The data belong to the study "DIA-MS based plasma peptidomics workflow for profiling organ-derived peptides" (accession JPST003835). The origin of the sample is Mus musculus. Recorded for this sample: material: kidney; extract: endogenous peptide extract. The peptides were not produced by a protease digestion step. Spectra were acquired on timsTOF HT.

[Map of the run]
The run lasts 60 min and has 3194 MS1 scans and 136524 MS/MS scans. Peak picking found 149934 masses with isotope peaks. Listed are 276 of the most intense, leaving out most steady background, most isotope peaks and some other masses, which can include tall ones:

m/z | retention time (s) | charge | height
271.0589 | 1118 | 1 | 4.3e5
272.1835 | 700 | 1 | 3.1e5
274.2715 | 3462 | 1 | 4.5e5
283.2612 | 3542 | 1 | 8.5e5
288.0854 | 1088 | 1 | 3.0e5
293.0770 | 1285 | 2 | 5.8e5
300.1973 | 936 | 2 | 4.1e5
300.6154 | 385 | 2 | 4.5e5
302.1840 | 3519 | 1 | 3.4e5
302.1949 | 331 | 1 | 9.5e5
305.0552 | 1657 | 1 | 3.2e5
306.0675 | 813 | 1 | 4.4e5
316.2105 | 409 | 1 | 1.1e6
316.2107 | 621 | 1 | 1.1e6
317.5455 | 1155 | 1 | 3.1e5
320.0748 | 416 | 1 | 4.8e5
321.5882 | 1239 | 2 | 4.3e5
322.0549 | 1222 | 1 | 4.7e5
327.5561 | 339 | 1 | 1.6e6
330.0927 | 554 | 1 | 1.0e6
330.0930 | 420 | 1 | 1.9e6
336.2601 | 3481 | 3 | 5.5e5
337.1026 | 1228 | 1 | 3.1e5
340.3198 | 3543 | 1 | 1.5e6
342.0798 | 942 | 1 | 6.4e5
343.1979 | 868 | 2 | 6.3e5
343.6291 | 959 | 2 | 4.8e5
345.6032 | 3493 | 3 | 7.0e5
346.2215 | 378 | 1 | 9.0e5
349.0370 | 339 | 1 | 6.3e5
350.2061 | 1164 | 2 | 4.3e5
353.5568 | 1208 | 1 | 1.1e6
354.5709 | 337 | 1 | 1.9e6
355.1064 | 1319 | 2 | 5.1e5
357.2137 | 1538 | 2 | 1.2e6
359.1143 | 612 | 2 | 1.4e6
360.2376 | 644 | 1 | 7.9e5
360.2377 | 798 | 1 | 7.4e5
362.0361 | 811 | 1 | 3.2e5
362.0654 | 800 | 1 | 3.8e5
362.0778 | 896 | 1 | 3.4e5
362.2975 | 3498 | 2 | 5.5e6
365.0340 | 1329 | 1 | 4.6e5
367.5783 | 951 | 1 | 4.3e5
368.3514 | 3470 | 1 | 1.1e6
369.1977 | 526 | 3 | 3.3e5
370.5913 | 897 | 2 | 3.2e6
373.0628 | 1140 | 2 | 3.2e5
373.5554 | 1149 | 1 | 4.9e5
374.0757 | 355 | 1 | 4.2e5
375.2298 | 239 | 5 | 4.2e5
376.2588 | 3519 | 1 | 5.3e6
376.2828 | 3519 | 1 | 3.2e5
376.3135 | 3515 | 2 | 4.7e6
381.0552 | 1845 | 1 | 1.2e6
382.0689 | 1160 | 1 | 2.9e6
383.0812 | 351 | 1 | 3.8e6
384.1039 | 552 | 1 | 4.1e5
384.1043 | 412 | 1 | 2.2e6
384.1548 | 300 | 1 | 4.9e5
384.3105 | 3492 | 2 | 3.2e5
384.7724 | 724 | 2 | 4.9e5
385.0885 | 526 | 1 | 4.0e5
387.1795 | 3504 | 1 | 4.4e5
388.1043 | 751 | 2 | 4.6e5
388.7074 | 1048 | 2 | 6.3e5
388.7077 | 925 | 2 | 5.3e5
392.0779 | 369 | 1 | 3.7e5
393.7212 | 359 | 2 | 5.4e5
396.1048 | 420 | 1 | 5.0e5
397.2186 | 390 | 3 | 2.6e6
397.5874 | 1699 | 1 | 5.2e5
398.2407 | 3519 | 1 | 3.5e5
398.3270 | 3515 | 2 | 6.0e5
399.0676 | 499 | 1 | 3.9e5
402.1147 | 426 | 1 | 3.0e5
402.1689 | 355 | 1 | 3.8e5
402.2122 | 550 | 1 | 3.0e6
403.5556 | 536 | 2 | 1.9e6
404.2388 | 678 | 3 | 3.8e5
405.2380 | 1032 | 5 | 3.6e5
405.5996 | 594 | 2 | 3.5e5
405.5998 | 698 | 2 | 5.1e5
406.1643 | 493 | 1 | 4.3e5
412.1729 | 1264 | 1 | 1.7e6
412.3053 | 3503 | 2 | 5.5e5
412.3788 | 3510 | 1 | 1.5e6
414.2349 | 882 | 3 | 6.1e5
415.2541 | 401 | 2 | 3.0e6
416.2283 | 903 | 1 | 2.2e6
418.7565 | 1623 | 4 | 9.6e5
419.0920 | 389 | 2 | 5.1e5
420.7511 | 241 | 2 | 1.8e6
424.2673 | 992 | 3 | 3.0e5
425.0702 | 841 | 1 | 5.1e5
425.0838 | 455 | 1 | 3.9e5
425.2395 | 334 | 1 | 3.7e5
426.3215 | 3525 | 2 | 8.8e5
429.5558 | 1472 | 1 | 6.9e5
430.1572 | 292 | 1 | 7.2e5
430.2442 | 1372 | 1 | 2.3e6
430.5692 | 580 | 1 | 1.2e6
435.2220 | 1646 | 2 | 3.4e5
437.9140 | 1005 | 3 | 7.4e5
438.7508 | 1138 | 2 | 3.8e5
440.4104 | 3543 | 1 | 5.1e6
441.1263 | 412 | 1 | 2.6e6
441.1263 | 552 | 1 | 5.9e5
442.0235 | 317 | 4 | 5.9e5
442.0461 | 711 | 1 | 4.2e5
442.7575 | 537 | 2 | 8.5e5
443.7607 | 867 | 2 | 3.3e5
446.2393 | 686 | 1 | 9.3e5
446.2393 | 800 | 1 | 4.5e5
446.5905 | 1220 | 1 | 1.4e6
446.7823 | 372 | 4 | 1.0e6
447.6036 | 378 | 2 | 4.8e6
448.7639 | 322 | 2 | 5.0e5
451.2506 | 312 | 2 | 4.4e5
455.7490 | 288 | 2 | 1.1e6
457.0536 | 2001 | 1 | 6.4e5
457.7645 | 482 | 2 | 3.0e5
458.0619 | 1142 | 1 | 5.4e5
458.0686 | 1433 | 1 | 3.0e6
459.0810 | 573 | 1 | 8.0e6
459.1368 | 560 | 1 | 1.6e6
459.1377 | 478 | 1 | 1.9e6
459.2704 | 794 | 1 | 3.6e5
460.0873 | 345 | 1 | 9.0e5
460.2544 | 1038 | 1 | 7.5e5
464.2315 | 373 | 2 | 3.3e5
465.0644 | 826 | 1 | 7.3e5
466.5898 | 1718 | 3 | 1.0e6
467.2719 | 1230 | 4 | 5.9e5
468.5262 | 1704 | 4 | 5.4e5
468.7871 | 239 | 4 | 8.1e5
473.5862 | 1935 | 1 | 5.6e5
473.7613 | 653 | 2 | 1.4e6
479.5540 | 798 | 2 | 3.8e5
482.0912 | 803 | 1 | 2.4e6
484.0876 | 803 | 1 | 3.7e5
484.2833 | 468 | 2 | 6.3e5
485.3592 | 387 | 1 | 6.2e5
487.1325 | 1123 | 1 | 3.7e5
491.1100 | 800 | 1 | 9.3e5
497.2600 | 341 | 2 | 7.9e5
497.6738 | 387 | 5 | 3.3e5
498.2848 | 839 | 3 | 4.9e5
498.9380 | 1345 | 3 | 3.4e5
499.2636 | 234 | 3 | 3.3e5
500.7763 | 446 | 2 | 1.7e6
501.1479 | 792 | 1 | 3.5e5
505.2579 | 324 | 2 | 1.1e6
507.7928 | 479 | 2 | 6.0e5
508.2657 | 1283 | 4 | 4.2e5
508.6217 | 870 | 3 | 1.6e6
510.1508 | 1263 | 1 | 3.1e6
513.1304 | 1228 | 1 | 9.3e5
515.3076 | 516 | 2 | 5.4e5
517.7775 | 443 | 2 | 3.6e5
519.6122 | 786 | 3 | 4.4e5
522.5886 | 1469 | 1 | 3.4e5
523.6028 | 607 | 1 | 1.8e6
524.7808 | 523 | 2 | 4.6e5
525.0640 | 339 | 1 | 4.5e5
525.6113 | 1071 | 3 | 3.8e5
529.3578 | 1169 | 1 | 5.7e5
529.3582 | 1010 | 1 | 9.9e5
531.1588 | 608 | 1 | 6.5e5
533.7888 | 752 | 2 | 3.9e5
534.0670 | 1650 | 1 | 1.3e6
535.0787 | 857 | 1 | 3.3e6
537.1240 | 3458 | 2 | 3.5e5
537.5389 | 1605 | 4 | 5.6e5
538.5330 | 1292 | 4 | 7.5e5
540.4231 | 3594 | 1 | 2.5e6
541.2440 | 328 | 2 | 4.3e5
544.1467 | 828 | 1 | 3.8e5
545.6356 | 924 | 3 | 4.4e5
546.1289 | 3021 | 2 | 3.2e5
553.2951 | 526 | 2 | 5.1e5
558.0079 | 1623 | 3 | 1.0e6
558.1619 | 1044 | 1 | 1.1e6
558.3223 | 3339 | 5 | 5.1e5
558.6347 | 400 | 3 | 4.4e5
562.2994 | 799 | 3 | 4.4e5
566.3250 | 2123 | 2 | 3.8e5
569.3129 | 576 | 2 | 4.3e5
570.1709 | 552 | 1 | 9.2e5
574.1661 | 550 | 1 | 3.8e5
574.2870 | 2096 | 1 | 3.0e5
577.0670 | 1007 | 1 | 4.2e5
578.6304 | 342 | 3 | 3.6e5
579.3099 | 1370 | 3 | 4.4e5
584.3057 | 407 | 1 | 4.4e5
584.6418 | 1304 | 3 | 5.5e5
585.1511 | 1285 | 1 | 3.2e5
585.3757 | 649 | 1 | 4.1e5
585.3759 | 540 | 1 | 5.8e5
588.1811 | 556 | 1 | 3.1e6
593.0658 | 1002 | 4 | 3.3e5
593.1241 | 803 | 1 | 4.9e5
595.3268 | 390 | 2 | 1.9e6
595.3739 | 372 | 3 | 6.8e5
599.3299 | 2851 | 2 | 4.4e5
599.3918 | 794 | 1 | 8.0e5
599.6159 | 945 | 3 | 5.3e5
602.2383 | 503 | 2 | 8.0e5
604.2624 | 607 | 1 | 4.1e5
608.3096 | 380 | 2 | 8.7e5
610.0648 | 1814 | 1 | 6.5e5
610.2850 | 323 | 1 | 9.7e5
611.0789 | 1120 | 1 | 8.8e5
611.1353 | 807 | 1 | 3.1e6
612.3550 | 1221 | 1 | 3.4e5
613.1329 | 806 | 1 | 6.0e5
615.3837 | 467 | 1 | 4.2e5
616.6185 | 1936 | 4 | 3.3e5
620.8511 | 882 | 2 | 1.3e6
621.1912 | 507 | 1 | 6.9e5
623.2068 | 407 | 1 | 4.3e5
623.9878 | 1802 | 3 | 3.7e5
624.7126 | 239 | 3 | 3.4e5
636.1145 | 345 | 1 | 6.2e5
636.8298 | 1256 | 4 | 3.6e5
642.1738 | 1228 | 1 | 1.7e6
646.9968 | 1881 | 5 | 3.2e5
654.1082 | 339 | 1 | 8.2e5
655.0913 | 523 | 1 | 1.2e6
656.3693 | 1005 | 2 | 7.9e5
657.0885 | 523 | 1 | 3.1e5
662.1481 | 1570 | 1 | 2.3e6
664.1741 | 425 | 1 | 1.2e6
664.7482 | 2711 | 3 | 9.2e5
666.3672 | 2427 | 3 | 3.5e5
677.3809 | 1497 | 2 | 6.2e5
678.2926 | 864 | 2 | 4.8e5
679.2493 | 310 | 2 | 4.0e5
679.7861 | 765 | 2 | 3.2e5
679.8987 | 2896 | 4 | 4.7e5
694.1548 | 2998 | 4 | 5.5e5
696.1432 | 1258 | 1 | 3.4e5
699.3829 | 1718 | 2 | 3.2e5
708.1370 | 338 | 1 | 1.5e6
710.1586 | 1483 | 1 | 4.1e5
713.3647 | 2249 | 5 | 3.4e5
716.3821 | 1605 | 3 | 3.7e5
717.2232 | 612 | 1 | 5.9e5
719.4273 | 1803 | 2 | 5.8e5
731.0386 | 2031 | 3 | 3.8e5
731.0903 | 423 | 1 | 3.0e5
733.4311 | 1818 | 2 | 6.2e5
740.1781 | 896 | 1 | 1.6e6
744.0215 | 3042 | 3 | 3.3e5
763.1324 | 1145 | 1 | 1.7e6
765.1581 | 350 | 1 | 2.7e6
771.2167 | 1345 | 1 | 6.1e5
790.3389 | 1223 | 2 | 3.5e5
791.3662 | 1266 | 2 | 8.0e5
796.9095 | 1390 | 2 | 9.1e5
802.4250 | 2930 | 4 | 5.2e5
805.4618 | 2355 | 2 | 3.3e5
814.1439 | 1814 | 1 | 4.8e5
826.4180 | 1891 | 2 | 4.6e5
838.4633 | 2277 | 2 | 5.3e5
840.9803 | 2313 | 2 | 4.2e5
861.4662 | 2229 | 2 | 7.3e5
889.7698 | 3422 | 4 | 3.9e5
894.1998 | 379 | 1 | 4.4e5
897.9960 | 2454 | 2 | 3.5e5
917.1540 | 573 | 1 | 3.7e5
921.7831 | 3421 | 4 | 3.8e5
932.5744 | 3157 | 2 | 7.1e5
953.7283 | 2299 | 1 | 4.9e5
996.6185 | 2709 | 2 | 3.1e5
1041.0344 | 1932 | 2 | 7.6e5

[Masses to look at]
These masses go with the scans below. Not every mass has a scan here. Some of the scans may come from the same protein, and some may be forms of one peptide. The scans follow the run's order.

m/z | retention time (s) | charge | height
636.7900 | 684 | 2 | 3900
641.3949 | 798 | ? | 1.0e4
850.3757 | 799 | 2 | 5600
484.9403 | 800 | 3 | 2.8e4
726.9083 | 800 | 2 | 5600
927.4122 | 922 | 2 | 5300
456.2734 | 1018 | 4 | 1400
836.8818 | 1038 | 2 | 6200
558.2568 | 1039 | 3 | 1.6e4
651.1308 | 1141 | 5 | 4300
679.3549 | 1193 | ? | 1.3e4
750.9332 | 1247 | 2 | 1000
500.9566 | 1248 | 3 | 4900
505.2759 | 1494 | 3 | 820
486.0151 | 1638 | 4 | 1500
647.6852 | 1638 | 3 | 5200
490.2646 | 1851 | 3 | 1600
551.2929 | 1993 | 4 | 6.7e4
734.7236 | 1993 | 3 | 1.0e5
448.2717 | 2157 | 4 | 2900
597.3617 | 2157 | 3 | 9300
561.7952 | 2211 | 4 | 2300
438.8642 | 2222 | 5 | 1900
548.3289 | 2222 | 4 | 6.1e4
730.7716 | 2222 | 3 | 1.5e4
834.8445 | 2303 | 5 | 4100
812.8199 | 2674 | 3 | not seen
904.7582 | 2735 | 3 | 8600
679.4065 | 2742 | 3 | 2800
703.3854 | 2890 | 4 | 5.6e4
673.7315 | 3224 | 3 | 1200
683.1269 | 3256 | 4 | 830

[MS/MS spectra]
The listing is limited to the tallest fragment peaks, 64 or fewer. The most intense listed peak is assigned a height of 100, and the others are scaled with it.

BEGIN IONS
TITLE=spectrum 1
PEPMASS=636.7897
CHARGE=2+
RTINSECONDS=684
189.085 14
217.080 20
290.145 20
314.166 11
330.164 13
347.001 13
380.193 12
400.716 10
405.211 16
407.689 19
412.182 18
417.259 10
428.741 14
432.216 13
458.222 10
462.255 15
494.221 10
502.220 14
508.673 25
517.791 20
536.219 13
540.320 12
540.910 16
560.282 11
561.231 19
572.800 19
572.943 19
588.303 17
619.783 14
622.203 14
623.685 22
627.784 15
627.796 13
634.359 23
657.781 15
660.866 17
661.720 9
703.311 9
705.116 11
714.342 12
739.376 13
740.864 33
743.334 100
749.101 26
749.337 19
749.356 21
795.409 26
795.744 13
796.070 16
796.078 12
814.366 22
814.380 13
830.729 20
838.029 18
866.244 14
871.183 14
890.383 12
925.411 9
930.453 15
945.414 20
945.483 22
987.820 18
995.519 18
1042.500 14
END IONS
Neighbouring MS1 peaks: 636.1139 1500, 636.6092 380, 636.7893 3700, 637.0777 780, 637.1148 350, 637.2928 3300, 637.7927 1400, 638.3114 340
ID: SELEAPGSPDDR
Chance of being right: 0.99
Labelled peaks: 189.085 a2, 217.080 b2, 290.145 y2, 330.164 b3, 407.689 y8(2+), 502.220 y4, 627.784 parent-H2O(2+), 743.334 y7, 814.366 y8, 925.411 y9-H2O

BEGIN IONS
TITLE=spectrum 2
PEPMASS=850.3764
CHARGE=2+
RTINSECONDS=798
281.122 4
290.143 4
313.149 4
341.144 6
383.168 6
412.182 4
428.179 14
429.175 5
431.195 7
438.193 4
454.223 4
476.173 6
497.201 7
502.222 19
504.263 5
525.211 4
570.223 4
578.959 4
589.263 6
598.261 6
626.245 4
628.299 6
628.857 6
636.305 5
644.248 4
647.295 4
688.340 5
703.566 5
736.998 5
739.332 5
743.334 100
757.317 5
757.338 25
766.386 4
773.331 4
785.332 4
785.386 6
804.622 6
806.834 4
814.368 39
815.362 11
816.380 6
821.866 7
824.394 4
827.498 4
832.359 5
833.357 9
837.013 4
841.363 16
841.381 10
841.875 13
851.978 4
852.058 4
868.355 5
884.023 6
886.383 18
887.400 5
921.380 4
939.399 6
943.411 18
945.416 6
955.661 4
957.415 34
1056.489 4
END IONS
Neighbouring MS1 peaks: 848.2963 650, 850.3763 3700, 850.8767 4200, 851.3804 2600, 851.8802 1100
Compared with scan 1, this peptide measures about 427.17 Da heavier. The peaks in common include scan 1's y2, y4, y7 and y8. Moved by the same mass: scan 1's b2 to 644.248 (b7 here), b3 to 757.338 (b8 here).
ID: GPGESSELEAPGSPDDR
Chance of being right: 0.99
Labelled peaks: 290.143 y2, 313.149 a4, 341.144 b4, 428.179 b5, 497.201 b6-H2O, 502.222 y4, 589.263 y5, 626.245 b7-H2O, 644.248 b7, 739.332 b8-H2O, 743.334 y7, 757.338 b8, 773.331 y15(2+), 814.368 y8, 821.866 y16(2+), 841.363 parent-H2O(2+), 841.875 parent-NH3(2+), 868.355 b9-H2O, 886.383 b9, 939.399 b10-H2O, 943.411 y9, 957.415 b10, 1056.489 y10

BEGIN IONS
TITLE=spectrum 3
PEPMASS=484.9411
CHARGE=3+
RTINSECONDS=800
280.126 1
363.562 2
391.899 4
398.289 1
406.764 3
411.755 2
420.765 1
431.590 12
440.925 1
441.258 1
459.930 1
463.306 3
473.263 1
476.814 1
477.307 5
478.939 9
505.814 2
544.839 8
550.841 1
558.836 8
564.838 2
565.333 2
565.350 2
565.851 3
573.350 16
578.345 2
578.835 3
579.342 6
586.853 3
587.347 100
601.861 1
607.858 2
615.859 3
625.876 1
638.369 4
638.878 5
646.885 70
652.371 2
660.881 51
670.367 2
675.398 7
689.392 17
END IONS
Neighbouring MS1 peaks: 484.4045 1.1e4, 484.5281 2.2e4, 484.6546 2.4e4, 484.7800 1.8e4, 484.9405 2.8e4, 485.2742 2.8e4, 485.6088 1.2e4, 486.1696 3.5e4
ID: LKRQGRTLYGFGG
Chance of being right: 0.99
Labelled peaks: 398.289 b3, 411.755 b7-H2O(2+), 420.765 b7(2+), 477.307 b8(2+), 478.939 parent-H2O(3+), 558.836 b9(2+), 578.345 b10-H2O(2+), 578.835 b10-NH3(2+), 587.347 b10(2+), 652.371 b11-NH3(2+), 660.881 b11(2+), 670.367 y12(2+), 689.392 b12(2+)

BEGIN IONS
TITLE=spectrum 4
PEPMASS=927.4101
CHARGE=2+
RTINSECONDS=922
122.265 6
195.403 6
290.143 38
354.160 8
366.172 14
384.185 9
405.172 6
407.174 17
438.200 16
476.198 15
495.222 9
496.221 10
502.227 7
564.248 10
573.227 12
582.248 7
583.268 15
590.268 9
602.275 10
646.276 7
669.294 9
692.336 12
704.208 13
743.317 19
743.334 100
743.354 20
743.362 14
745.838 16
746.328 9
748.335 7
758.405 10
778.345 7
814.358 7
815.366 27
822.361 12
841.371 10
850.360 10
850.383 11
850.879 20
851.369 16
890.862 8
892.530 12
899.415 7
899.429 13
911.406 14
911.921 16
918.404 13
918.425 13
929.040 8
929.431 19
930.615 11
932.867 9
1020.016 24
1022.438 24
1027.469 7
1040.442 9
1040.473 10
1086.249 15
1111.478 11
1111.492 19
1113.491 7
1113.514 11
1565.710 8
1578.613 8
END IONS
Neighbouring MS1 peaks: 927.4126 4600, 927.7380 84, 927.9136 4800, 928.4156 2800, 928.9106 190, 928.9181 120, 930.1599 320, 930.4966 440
Relative to scan 2, this peptide measures about 154.07 Da heavier. Shared peaks include that scan's y2, y4, y7 and y8. Shifted by that mass: that scan's b4 to 495.222 (b6 here), b5 to 582.248 (b7 here), b8 to 911.406 (b10 here), b9 to 1040.442 (b11 here), b10 to 1111.492 (b12 here).
ID: GPGPGESSELEAPGSPDDR
Chance of being right: 0.98
Labelled peaks: 290.143 y2, 366.172 b5, 405.172 y3, 438.200 internal PGPGE, 495.222 b6, 502.227 y4, 564.248 b7-H2O, 582.248 b7, 646.276 y6, 669.294 b8, 743.334 y7, 814.358 y8, 841.371 y17-H2O(2+), 850.383 y17(2+), 850.879 y17(2+) iso1, 911.406 b10, 918.404 parent-H2O(2+), 1022.438 b11-H2O, 1040.442 b11, 1111.492 b12

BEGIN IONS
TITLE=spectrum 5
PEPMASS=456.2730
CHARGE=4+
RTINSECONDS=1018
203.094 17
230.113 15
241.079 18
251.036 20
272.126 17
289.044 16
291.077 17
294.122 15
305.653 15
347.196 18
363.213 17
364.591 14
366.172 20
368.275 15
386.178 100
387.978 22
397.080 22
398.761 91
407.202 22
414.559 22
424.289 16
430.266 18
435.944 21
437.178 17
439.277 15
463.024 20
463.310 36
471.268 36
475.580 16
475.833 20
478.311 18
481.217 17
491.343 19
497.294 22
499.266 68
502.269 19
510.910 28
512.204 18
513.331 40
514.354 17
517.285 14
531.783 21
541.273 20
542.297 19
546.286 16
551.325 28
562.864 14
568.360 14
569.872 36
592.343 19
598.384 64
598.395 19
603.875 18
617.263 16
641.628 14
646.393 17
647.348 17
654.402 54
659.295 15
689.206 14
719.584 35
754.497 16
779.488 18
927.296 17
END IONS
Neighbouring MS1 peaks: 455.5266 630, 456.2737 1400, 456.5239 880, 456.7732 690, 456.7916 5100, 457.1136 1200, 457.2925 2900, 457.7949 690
ID: RDNIQGITKPAIRRLA
Chance of being right: 0.90
Labelled peaks: 305.653 b5-NH3(2+), 386.178 b3, 398.761 y7(2+), 471.268 a4, 499.266 b4, 513.331 y9(2+), 569.872 y10(2+), 598.384 y11(2+), 779.488 y7-NH3

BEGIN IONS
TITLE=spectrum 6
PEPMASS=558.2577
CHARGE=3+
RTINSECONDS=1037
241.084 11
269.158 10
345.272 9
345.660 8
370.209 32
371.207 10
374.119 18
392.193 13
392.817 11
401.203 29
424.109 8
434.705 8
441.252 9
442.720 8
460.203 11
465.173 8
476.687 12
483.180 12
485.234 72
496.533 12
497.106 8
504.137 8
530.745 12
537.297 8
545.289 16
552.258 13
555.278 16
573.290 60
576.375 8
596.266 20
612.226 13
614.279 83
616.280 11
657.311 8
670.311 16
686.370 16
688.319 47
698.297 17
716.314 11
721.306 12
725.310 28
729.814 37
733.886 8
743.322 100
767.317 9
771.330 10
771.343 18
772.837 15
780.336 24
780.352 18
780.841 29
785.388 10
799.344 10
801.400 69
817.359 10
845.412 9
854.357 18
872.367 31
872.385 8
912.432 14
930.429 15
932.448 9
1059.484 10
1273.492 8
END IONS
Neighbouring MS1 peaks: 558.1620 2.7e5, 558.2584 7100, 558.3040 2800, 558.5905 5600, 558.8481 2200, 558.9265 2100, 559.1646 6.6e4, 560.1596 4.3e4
ID: LTKDDLDEEEDTHL
Chance of being right: 0.99
Labelled peaks: 269.158 y2, 370.209 y3, 374.119 internal DEE, 392.193 b7-H2O(2+), 401.203 b7(2+), 460.203 internal TKDD, 483.180 internal EDTH, 485.234 y4, 545.289 a5, 552.258 parent-H2O(3+), 555.278 b5-H2O, 573.290 b5, 596.266 y5-H2O, 614.279 y5, 686.370 b6, 721.306 y12-NH3(2+), 725.310 y6-H2O, 729.814 y12(2+), 743.322 y6, 771.330 b13(2+), 780.336 y13(2+), 780.841 y13(2+) iso1, 801.400 b7, 854.357 y7-H2O, 872.367 y7, 912.432 b8-H2O, 930.429 b8, 1059.484 b9

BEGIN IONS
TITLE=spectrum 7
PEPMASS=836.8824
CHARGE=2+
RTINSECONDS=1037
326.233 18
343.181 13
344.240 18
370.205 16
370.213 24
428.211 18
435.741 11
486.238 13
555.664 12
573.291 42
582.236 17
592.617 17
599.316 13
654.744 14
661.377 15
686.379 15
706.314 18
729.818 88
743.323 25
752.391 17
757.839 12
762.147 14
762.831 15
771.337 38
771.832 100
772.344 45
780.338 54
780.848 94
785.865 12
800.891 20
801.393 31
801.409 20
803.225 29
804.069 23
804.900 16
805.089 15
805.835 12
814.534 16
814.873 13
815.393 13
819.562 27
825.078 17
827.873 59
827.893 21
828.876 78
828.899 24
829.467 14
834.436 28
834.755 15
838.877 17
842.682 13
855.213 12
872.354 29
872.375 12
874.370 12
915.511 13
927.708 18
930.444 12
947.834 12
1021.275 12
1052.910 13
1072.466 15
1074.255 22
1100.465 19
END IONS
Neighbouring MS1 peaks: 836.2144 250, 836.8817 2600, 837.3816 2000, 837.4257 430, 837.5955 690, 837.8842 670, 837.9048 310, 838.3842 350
Same neutral mass as scan 6, at another charge and at about the same time. Shared peaks include scan 6's b7, b8, b13(2+), y3, y6, y7, y12(2+) and y13(2+).
ID: LTKDDLDEEEDTHL
Chance of being right: 0.99
Labelled peaks: 370.205 y3, 573.291 b5, 686.379 b6, 729.818 y12(2+), 743.323 y6, 762.831 b13-NH3(2+), 771.337 b13(2+), 771.832 y13-NH3(2+), 780.338 y13(2+), 801.393 b7, 827.873 parent-H2O(2+), 872.354 y7, 930.444 b8, 1100.465 y9

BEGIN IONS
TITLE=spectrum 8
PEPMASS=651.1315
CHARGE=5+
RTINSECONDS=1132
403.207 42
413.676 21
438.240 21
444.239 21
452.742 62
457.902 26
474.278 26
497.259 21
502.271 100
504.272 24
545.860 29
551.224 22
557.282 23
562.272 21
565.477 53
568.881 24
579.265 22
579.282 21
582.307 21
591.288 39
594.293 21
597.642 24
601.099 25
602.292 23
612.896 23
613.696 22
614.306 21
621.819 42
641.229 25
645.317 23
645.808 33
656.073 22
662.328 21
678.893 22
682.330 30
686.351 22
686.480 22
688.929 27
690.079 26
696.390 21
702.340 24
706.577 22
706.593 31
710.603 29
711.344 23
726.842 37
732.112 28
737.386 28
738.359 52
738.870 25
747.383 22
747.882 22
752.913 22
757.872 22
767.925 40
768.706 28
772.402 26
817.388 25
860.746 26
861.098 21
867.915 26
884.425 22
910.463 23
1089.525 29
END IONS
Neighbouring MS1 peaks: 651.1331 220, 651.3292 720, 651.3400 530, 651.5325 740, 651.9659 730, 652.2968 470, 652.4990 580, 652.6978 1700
ID: unassigned

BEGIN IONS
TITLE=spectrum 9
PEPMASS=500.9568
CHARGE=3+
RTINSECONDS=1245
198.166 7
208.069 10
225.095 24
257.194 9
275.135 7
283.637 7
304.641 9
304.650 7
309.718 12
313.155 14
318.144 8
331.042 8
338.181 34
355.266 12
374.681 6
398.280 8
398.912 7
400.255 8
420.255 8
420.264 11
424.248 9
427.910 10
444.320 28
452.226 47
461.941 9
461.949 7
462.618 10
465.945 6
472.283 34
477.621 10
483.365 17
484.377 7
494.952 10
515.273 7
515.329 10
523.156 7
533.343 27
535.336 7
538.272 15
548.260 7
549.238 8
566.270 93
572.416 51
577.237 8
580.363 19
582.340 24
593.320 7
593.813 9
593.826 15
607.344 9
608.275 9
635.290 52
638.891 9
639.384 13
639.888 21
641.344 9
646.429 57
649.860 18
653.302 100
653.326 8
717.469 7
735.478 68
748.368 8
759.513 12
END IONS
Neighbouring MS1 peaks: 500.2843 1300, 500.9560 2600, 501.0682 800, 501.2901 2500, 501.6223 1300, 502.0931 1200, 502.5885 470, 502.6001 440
ID: SHLNNSIYKKLLA
Chance of being right: 0.99
Labelled peaks: 225.095 b2, 283.637 b5(2+), 318.144 b6-H2O(2+), 338.181 b3, 420.264 internal YKK, 444.320 y4, 452.226 b4, 483.365 internal KKLL, 494.952 parent-H2O(3+), 533.343 internal IYKK, 538.272 a5, 548.260 b5-H2O, 549.238 b5-NH3, 566.270 b5, 572.416 y5, 582.340 y10(2+), 593.320 b10(2+), 635.290 b6-H2O, 638.891 y11(2+), 641.344 b11-NH3(2+), 649.860 b11(2+), 653.302 b6, 735.478 y6, 748.368 b7-H2O

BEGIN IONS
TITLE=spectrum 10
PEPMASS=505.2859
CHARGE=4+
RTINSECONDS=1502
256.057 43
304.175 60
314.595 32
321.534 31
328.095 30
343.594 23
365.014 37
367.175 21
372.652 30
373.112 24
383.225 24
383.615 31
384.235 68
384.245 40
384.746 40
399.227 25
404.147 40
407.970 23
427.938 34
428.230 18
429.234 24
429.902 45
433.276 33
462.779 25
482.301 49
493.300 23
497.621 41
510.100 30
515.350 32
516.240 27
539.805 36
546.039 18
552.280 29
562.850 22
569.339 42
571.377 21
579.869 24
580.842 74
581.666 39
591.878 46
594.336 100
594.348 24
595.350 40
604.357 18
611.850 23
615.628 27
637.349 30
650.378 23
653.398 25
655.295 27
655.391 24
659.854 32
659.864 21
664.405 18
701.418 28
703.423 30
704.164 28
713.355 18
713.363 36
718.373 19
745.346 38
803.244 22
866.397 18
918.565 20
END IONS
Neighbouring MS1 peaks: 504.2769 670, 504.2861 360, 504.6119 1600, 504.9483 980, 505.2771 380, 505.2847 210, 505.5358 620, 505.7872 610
ID: no peptide assigned

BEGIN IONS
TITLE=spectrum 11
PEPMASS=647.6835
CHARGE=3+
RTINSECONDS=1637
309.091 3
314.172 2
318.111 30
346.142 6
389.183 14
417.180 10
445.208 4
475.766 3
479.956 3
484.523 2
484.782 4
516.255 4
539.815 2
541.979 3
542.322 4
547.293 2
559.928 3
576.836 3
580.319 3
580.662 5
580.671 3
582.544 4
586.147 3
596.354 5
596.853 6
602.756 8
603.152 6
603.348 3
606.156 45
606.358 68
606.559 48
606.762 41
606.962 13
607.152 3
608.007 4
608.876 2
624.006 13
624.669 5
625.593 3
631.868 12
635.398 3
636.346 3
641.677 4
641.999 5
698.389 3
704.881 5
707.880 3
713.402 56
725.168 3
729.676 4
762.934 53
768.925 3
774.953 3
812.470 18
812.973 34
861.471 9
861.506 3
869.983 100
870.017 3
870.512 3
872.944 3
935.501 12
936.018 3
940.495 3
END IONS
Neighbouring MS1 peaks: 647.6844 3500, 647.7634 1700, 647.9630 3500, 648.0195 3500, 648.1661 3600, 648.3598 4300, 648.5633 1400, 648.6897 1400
ID: AMDVVYALKRQGRTLYG
Chance of being right: 0.99
Labelled peaks: 314.172 internal DVV, 318.111 b3, 346.142 internal MDV, 389.183 a4, 417.180 b4, 445.208 internal MDVV, 475.766 y8(2+), 516.255 b5, 539.815 y9(2+), 541.979 y14(3+), 596.354 y10(2+), 596.853 y10(2+) iso1, 624.006 y16(3+), 631.868 y11(2+), 641.677 parent-H2O(3+), 704.881 y12-NH3(2+), 713.402 y12(2+), 762.934 y13(2+), 812.470 y14(2+), 812.973 y14(2+) iso1, 861.471 y15-NH3(2+), 869.983 y15(2+), 935.501 y16(2+)

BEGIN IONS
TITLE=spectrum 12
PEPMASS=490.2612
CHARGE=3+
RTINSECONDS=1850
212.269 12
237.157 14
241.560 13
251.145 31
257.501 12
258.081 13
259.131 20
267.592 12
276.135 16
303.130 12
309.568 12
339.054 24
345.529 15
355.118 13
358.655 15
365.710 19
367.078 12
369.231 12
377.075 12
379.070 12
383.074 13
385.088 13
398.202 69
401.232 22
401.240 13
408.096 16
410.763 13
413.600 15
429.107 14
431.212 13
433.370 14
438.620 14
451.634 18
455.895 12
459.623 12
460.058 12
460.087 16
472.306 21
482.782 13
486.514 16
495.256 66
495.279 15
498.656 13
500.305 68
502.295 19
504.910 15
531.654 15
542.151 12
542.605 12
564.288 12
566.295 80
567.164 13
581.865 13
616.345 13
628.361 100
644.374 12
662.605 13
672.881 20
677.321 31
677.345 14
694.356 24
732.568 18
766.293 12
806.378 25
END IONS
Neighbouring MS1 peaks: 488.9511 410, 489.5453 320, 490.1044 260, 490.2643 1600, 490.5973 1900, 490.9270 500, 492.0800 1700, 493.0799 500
ID: MRLVQFQAPHLE
Chance of being right: 0.99
Labelled peaks: 398.202 y3, 401.232 b3, 472.306 a4, 495.256 y4, 500.305 b4, 566.295 y5, 628.361 b5, 677.321 y6-NH3, 694.356 y6

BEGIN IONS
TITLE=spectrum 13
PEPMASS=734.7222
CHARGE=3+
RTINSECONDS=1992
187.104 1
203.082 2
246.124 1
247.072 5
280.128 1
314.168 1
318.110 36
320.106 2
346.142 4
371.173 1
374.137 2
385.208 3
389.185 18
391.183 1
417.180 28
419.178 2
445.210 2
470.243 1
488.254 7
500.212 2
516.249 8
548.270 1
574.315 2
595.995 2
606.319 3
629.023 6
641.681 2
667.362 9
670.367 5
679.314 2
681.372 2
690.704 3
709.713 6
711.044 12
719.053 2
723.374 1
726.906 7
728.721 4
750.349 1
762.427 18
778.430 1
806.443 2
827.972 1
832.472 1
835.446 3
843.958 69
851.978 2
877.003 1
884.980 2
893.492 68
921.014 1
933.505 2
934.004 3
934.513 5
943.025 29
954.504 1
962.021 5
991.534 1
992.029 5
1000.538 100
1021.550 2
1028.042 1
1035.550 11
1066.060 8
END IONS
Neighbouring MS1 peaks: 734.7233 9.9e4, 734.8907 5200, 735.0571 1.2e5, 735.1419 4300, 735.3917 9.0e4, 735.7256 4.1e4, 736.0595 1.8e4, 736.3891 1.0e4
Compared with scan 11, the neutral mass is about 261.12 Da heavier. The peaks in common include scan 11's b3, b4 and b5. Shifted by that mass, divided by the ion's charge: that scan's y8(2+) to 606.319 (y11(2+) here), y9(2+) to 670.367 (y12(2+) here), y10(2+) to 726.906 (y13(2+) here), y11(2+) to 762.427 (y14(2+) here), y12(2+) to 843.958 (y15(2+) here).
ID: AMDVVYALKRQGRTLYGFGG
Chance of being right: 0.99
Labelled peaks: 203.082 b2, 247.072 internal MD, 280.128 y3, 314.168 internal DVV, 318.110 b3, 346.142 internal MDV, 389.185 a4, 417.180 b4, 445.210 internal MDVV, 488.254 a5, 500.212 y5, 516.249 b5, 574.315 b10(2+), 606.319 y11(2+), 629.023 y17(3+), 667.362 y18(3+), 670.367 y12(2+), 679.314 b6, 711.044 y19(3+), 726.906 y13(2+), 728.721 parent-H2O(3+), 750.349 b7, 762.427 y14(2+), 835.446 y15-NH3(2+), 843.958 y15(2+), 851.978 b15(2+), 884.980 y16-NH3(2+), 893.492 y16(2+), 933.505 b16(2+), 934.004 b16(2+) iso1, 934.513 y17-NH3(2+), 943.025 y17(2+), 962.021 b17(2+), 991.534 b9, 992.029 y18-NH3(2+), 1000.538 y18(2+), 1035.550 b18(2+), 1066.060 y19(2+)

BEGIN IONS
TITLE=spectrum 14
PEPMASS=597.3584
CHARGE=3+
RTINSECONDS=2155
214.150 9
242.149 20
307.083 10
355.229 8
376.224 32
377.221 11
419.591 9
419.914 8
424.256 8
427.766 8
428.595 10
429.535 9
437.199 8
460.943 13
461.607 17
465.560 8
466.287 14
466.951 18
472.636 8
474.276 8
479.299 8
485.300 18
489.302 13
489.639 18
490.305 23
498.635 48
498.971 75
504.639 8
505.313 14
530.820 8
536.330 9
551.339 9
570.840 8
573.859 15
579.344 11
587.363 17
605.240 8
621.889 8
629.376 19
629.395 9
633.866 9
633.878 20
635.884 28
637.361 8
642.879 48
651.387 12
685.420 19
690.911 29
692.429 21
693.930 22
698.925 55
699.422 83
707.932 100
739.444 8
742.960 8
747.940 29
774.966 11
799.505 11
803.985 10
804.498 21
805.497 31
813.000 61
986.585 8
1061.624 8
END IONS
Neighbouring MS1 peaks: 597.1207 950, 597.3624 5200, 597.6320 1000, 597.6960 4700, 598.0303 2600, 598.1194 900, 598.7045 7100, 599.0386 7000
ID: QILGQAKKHPSLIPLF
Chance of being right: 0.90
Labelled peaks: 242.149 b2, 355.229 b3, 376.224 y3, 489.302 y4, 551.339 b10(2+), 642.879 b12-NH3(2+), 651.387 b12(2+), 698.925 b13-H2O(2+), 699.422 b13-NH3(2+), 707.932 b13(2+), 739.444 b7, 747.940 b14-NH3(2+), 774.966 y14(2+), 803.985 b15-H2O(2+), 804.498 b15-NH3(2+), 813.000 b15(2+), 986.585 b9-H2O

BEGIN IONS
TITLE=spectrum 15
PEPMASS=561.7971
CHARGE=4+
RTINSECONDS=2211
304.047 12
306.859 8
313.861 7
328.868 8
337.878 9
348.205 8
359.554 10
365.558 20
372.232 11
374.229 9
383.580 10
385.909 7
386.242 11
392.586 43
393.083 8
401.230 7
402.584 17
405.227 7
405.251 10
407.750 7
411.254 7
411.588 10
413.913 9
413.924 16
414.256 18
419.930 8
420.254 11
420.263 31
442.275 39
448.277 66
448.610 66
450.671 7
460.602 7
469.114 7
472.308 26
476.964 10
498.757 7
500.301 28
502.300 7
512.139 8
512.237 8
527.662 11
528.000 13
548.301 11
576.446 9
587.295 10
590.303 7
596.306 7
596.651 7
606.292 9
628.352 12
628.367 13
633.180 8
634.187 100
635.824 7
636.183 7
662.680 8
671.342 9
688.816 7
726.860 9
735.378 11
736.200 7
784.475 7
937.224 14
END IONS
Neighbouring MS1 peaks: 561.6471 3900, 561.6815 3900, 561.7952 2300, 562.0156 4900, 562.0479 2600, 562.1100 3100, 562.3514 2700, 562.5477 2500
Against scan 12, this peptide measures about 775.40 Da heavier. The peaks in common include scan 12's b3, b4 and b5.
ID: MRLVQFQAPHLEEPHLGLE
Chance of being right: 0.90
Labelled peaks: 401.230 b3, 472.308 a4, 500.301 b4, 587.295 y10(2+), 596.306 b10-NH3(2+), 628.367 b5, 635.824 y11(2+), 671.342 y12(2+), 726.860 y13-NH3(2+), 735.378 y13(2+)

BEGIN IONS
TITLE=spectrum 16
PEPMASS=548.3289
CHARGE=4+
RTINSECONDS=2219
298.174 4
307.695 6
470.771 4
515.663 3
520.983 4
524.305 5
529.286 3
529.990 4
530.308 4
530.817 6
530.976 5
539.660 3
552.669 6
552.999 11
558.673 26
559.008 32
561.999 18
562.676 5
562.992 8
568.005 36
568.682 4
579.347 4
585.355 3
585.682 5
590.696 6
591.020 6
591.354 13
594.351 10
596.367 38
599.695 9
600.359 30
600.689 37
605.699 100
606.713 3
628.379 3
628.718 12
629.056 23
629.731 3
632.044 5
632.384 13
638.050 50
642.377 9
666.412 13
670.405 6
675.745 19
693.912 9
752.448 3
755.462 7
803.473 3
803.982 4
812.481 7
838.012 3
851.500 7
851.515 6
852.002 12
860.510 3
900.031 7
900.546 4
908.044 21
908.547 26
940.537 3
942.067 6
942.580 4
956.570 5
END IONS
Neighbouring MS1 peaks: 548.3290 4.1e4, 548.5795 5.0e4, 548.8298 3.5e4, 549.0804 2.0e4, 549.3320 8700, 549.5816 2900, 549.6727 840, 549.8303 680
Against scan 14, the neutral mass is about 400.23 Da heavier. Shifted by that mass, divided by the ion's charge: that scan's b2 to 642.377 (b5 here), b3 to 755.462 (b6 here), b12(2+) to 851.500 (b15(2+) here), b13(2+) to 908.044 (b16(2+) here).
ID: MLRQILGQAKKHPSLIPLF
Chance of being right: 0.99
Labelled peaks: 470.771 b8(2+), 529.286 b4, 530.308 b14(3+), 568.005 b15(3+), 605.699 b16(3+), 638.050 b17(3+), 642.377 b5, 675.745 b18(3+), 693.912 b12-H2O(2+), 755.462 b6, 812.481 b7, 851.500 b15(2+), 852.002 b15(2+) iso1, 908.044 b16(2+), 908.547 b16(2+) iso1, 940.537 b8, 956.570 b17(2+)

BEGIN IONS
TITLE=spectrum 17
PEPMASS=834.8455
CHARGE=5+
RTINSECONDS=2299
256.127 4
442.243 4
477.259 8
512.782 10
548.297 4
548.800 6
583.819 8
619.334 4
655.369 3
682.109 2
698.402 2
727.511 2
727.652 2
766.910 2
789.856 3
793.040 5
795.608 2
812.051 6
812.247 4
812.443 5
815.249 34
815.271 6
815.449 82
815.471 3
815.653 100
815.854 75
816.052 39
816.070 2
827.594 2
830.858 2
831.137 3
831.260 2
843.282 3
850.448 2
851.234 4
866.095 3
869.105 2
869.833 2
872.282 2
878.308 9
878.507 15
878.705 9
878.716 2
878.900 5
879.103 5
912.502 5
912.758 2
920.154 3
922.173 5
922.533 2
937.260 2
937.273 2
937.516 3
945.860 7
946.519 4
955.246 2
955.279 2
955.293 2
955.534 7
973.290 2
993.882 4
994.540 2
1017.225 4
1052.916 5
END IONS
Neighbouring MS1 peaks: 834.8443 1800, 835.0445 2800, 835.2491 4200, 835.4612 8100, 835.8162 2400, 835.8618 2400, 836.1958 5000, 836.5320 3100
ID: none found

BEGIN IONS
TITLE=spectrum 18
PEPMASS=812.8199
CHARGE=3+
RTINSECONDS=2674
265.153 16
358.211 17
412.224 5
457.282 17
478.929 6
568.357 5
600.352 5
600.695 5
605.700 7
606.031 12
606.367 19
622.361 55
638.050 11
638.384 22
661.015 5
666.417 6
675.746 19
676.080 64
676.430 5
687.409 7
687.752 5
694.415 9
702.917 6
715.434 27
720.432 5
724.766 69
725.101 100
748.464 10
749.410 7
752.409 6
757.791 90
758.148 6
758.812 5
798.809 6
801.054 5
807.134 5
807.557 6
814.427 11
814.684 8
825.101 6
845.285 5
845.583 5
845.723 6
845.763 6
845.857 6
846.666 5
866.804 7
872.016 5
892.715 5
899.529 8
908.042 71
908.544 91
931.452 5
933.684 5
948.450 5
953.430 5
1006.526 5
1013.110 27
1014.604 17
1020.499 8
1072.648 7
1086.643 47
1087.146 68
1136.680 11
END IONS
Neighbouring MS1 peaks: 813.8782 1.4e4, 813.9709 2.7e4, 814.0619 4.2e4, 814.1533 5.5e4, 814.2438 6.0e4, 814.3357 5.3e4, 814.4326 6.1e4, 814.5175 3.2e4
ID: MLRQILGQAKKHPSLIPLFVF
Chance of being right: 0.60
Labelled peaks: 265.153 y2, 358.211 internal PLF, 412.224 y3, 457.282 internal PLFV, 622.361 y5, 702.917 b12(2+), 807.134 parent-NH3(3+), 899.529 b16-NH3(2+), 908.042 b16(2+), 908.544 b16(2+) iso1, 1013.110 b18(2+), 1014.604 y9-H2O, 1086.643 b19(2+), 1087.146 b19(2+) iso1

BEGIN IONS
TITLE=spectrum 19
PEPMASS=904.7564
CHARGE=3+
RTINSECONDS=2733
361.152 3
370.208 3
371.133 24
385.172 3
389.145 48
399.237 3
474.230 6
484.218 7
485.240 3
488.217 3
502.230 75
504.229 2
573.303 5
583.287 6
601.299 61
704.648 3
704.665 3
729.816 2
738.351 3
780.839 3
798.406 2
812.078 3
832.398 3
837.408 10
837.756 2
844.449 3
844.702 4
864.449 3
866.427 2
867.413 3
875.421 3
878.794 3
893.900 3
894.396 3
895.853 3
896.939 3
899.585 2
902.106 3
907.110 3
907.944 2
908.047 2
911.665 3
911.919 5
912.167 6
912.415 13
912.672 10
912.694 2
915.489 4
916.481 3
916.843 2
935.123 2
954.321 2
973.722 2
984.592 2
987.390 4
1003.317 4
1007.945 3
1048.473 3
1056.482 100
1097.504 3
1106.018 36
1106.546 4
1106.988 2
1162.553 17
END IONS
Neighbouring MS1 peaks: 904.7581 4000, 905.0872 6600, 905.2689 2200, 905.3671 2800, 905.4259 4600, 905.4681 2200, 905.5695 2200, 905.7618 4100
Against scan 6, this peptide measures about 1039.50 Da heavier. The peaks in common include scan 6's y3, y4 and y12(2+).
ID: DSWIVPLDNLTKDDLDEEEDTHL
Chance of being right: 0.90
Labelled peaks: 361.152 a3, 370.208 y3, 371.133 b3-H2O, 389.145 b3, 399.237 internal WIV, 484.218 b4-H2O, 485.240 y4, 502.230 b4, 573.303 a5, 583.287 b5-H2O, 601.299 b5, 729.816 y12(2+), 837.408 y21(3+), 893.900 y15(2+), 894.396 y15(2+) iso1, 987.390 y8, 1056.482 y18(2+), 1097.504 y19-NH3(2+), 1106.018 y19(2+), 1162.553 y20(2+)

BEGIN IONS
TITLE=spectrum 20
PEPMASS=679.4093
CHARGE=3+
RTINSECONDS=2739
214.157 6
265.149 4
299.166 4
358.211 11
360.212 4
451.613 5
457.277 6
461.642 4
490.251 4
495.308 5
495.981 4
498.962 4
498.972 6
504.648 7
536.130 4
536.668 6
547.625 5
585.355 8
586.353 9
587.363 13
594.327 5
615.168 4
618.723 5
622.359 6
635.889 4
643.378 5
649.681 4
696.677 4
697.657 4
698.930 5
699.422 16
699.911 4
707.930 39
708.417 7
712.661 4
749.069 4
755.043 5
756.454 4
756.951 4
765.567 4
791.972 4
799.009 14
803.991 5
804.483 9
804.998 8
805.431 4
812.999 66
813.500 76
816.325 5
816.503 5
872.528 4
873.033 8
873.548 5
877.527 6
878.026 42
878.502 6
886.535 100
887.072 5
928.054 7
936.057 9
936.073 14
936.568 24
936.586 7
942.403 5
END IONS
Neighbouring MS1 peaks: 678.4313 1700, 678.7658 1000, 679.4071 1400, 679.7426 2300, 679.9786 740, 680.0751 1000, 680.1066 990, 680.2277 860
ID: QILGQAKKHPSLIPLFVF
Chance of being right: 0.90
Labelled peaks: 214.157 a2, 358.211 internal PLF, 594.327 b6-NH3, 622.359 y5, 698.930 b13-H2O(2+), 699.422 b13-NH3(2+), 707.930 b13(2+), 756.454 b14(2+), 756.951 b14(2+) iso1, 803.991 b15-H2O(2+), 804.483 b15-NH3(2+), 812.999 b15(2+), 813.500 b15(2+) iso1, 877.527 b16-H2O(2+), 878.026 b16-NH3(2+), 886.535 b16(2+), 936.073 b17(2+), 936.568 b17(2+) iso1

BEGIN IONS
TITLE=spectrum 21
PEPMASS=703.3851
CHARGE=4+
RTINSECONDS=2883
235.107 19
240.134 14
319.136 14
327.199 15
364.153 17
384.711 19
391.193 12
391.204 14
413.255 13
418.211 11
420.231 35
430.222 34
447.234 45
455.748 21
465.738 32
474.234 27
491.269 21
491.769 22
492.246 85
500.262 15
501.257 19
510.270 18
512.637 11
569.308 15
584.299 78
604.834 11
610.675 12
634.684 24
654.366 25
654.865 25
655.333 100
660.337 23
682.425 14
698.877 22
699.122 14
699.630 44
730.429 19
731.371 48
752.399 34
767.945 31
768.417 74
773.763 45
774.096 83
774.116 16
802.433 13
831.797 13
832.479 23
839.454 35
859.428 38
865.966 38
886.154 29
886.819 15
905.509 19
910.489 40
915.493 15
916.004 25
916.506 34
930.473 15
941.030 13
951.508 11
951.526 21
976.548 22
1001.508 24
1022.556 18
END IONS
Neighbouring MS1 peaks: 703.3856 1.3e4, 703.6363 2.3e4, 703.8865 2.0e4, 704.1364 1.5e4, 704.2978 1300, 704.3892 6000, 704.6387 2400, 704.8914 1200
ID: LLRDM[Oxidation]VDAATRRWIPVYLLLDHQ
Chance of being right: 0.60
Alternatives: RQNQRALNRAMRELDRERQKLE [0.10]
More than one sequence is compatible with the scan.
Labelled peaks for the leading candidate: 430.222 b7(2+), 465.738 b8(2+), 491.769 y8-H2O(2+), 492.246 b9-H2O(2+), 501.257 b9(2+), 698.877 y11(2+), 699.122 parent-NH3(4+), 768.417 y12-NH3(2+), 859.428 b7, 905.509 y14(2+), 930.473 b8, 941.030 y15(2+), 976.548 y16(2+), 1001.508 b9

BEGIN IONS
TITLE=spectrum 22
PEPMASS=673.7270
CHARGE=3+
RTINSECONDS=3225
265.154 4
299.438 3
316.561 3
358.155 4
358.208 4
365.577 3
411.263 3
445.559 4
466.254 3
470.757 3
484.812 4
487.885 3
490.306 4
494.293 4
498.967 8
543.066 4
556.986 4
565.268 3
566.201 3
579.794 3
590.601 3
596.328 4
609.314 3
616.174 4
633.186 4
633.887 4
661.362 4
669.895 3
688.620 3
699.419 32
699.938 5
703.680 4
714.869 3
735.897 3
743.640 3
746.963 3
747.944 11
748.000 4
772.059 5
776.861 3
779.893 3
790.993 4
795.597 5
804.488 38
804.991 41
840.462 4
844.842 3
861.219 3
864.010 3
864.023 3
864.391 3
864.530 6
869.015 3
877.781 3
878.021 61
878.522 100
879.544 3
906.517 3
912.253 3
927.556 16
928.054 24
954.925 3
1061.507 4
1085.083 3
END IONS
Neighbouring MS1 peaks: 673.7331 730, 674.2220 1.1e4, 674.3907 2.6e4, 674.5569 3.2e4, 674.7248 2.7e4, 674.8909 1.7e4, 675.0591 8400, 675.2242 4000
Relative to scan 20, the neutral mass is about 17.05 Da lighter. Moved by the same mass, divided by the ion's charge: scan 20's b13(2+) to 699.419, b14(2+) to 747.944, b15(2+) to 804.488, b16(2+) to 878.021, b17(2+) to 927.556.
ID: [Gln->pyro-Glu]-QILGQAKKHPSLIPLFVF
Chance of being right: 0.90
Labelled peaks: 265.154 y2, 411.263 internal PSLI, 494.293 b9(2+), 699.419 b13(2+), 747.944 b14(2+), 804.488 b15(2+), 804.991 b15(2+) iso1, 869.015 b16-H2O(2+), 878.021 b16(2+), 878.522 b16(2+) iso1, 927.556 b17(2+), 928.054 b17(2+) iso1

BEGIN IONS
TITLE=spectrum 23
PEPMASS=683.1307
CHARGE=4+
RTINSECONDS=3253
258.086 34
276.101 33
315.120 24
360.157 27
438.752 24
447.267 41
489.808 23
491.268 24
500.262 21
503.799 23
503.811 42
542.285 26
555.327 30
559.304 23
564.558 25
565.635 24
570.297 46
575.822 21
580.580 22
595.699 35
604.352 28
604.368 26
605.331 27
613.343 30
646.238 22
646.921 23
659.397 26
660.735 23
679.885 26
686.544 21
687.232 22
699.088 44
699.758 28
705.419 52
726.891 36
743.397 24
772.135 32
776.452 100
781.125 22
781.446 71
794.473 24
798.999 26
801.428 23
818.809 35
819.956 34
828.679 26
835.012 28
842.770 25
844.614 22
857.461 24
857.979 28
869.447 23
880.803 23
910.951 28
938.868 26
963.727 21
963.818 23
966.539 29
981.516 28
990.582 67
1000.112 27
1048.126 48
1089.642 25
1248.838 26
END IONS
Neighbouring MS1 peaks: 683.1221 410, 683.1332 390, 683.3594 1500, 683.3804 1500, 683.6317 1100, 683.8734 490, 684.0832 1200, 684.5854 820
ID: unidentified

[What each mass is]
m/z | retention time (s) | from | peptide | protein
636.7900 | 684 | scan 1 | SELEAPGSPDDR | Tmem242
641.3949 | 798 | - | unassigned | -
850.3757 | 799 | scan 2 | GPGESSELEAPGSPDDR | Tmem242
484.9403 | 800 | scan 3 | LKRQGRTLYGFGG | H4c1
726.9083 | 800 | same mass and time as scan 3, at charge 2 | LKRQGRTLYGFGG | H4c1
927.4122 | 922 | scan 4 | GPGPGESSELEAPGSPDDR | Tmem242
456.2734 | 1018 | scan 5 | RDNIQGITKPAIRRLA | H4c1
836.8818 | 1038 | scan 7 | LTKDDLDEEEDTHL | Podxl
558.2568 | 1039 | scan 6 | LTKDDLDEEEDTHL | Podxl
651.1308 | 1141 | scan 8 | unassigned | -
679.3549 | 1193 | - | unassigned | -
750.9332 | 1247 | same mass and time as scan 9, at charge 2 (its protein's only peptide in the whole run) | SHLNNSIYKKLLA | F2r (rests on one peptide)
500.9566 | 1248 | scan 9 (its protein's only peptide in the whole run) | SHLNNSIYKKLLA | F2r (rests on one peptide)
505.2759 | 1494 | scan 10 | unassigned | -
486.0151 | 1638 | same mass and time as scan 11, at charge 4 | AMDVVYALKRQGRTLYG | H4c1
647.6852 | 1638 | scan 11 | AMDVVYALKRQGRTLYG | H4c1
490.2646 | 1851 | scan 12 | MRLVQFQAPHLE | Fahd2a
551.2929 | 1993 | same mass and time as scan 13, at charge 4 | AMDVVYALKRQGRTLYGFGG | H4c1
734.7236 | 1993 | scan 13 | AMDVVYALKRQGRTLYGFGG | H4c1
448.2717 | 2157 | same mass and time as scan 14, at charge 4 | QILGQAKKHPSLIPLF | Ndufa4
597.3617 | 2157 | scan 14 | QILGQAKKHPSLIPLF | Ndufa4
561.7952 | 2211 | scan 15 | MRLVQFQAPHLEEPHLGLE | Fahd2a
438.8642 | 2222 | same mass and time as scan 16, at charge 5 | MLRQILGQAKKHPSLIPLF | Ndufa4
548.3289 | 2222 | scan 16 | MLRQILGQAKKHPSLIPLF | Ndufa4
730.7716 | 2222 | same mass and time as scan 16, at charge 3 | MLRQILGQAKKHPSLIPLF | Ndufa4
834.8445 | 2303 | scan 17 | unassigned | -
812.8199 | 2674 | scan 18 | MLRQILGQAKKHPSLIPLFVF (uncertain) | Ndufa4, if the peptide is right
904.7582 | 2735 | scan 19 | DSWIVPLDNLTKDDLDEEEDTHL | Podxl
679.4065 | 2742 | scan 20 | QILGQAKKHPSLIPLFVF | Ndufa4
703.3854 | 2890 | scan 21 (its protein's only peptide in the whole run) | LLRDM[Oxidation]VDAATRRWIPVYLLLDHQ (uncertain) | Fam83e, if the peptide is right (rests on one peptide)
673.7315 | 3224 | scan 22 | [Gln->pyro-Glu]-QILGQAKKHPSLIPLFVF | Ndufa4
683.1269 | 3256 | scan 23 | unassigned | -

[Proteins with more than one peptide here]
- Scans 1, 2 and 4: 3 peptides of Transmembrane protein 242 (Tmem242, Q8VCR3). These scans cover residues 5-23 of its 140 residues.
- Scans 3, 5, 11 and 13: 4 peptides of Histone H4 (H4c1, P62806). These scans cover residues 24-39 and 84-103 of its 103 residues.
- Scans 6, 7 and 19: 2 peptides of Podocalyxin (Podxl, Q9R0M4). These scans cover residues 481-503 of its 503 residues.
- Scans 12 and 15: 2 peptides of Oxaloacetate tautomerase Fahd2a, mitochondrial (Fahd2a, Q3TC72). These scans cover residues 27-45 of its 313 residues.
- Scans 14, 16, 20 and 22: 3 peptides of Cytochrome c oxidase subunit NDUFA4 (Ndufa4, Q62425). These scans cover residues 1-21 of its 82 residues. Scan 18 may belong here too.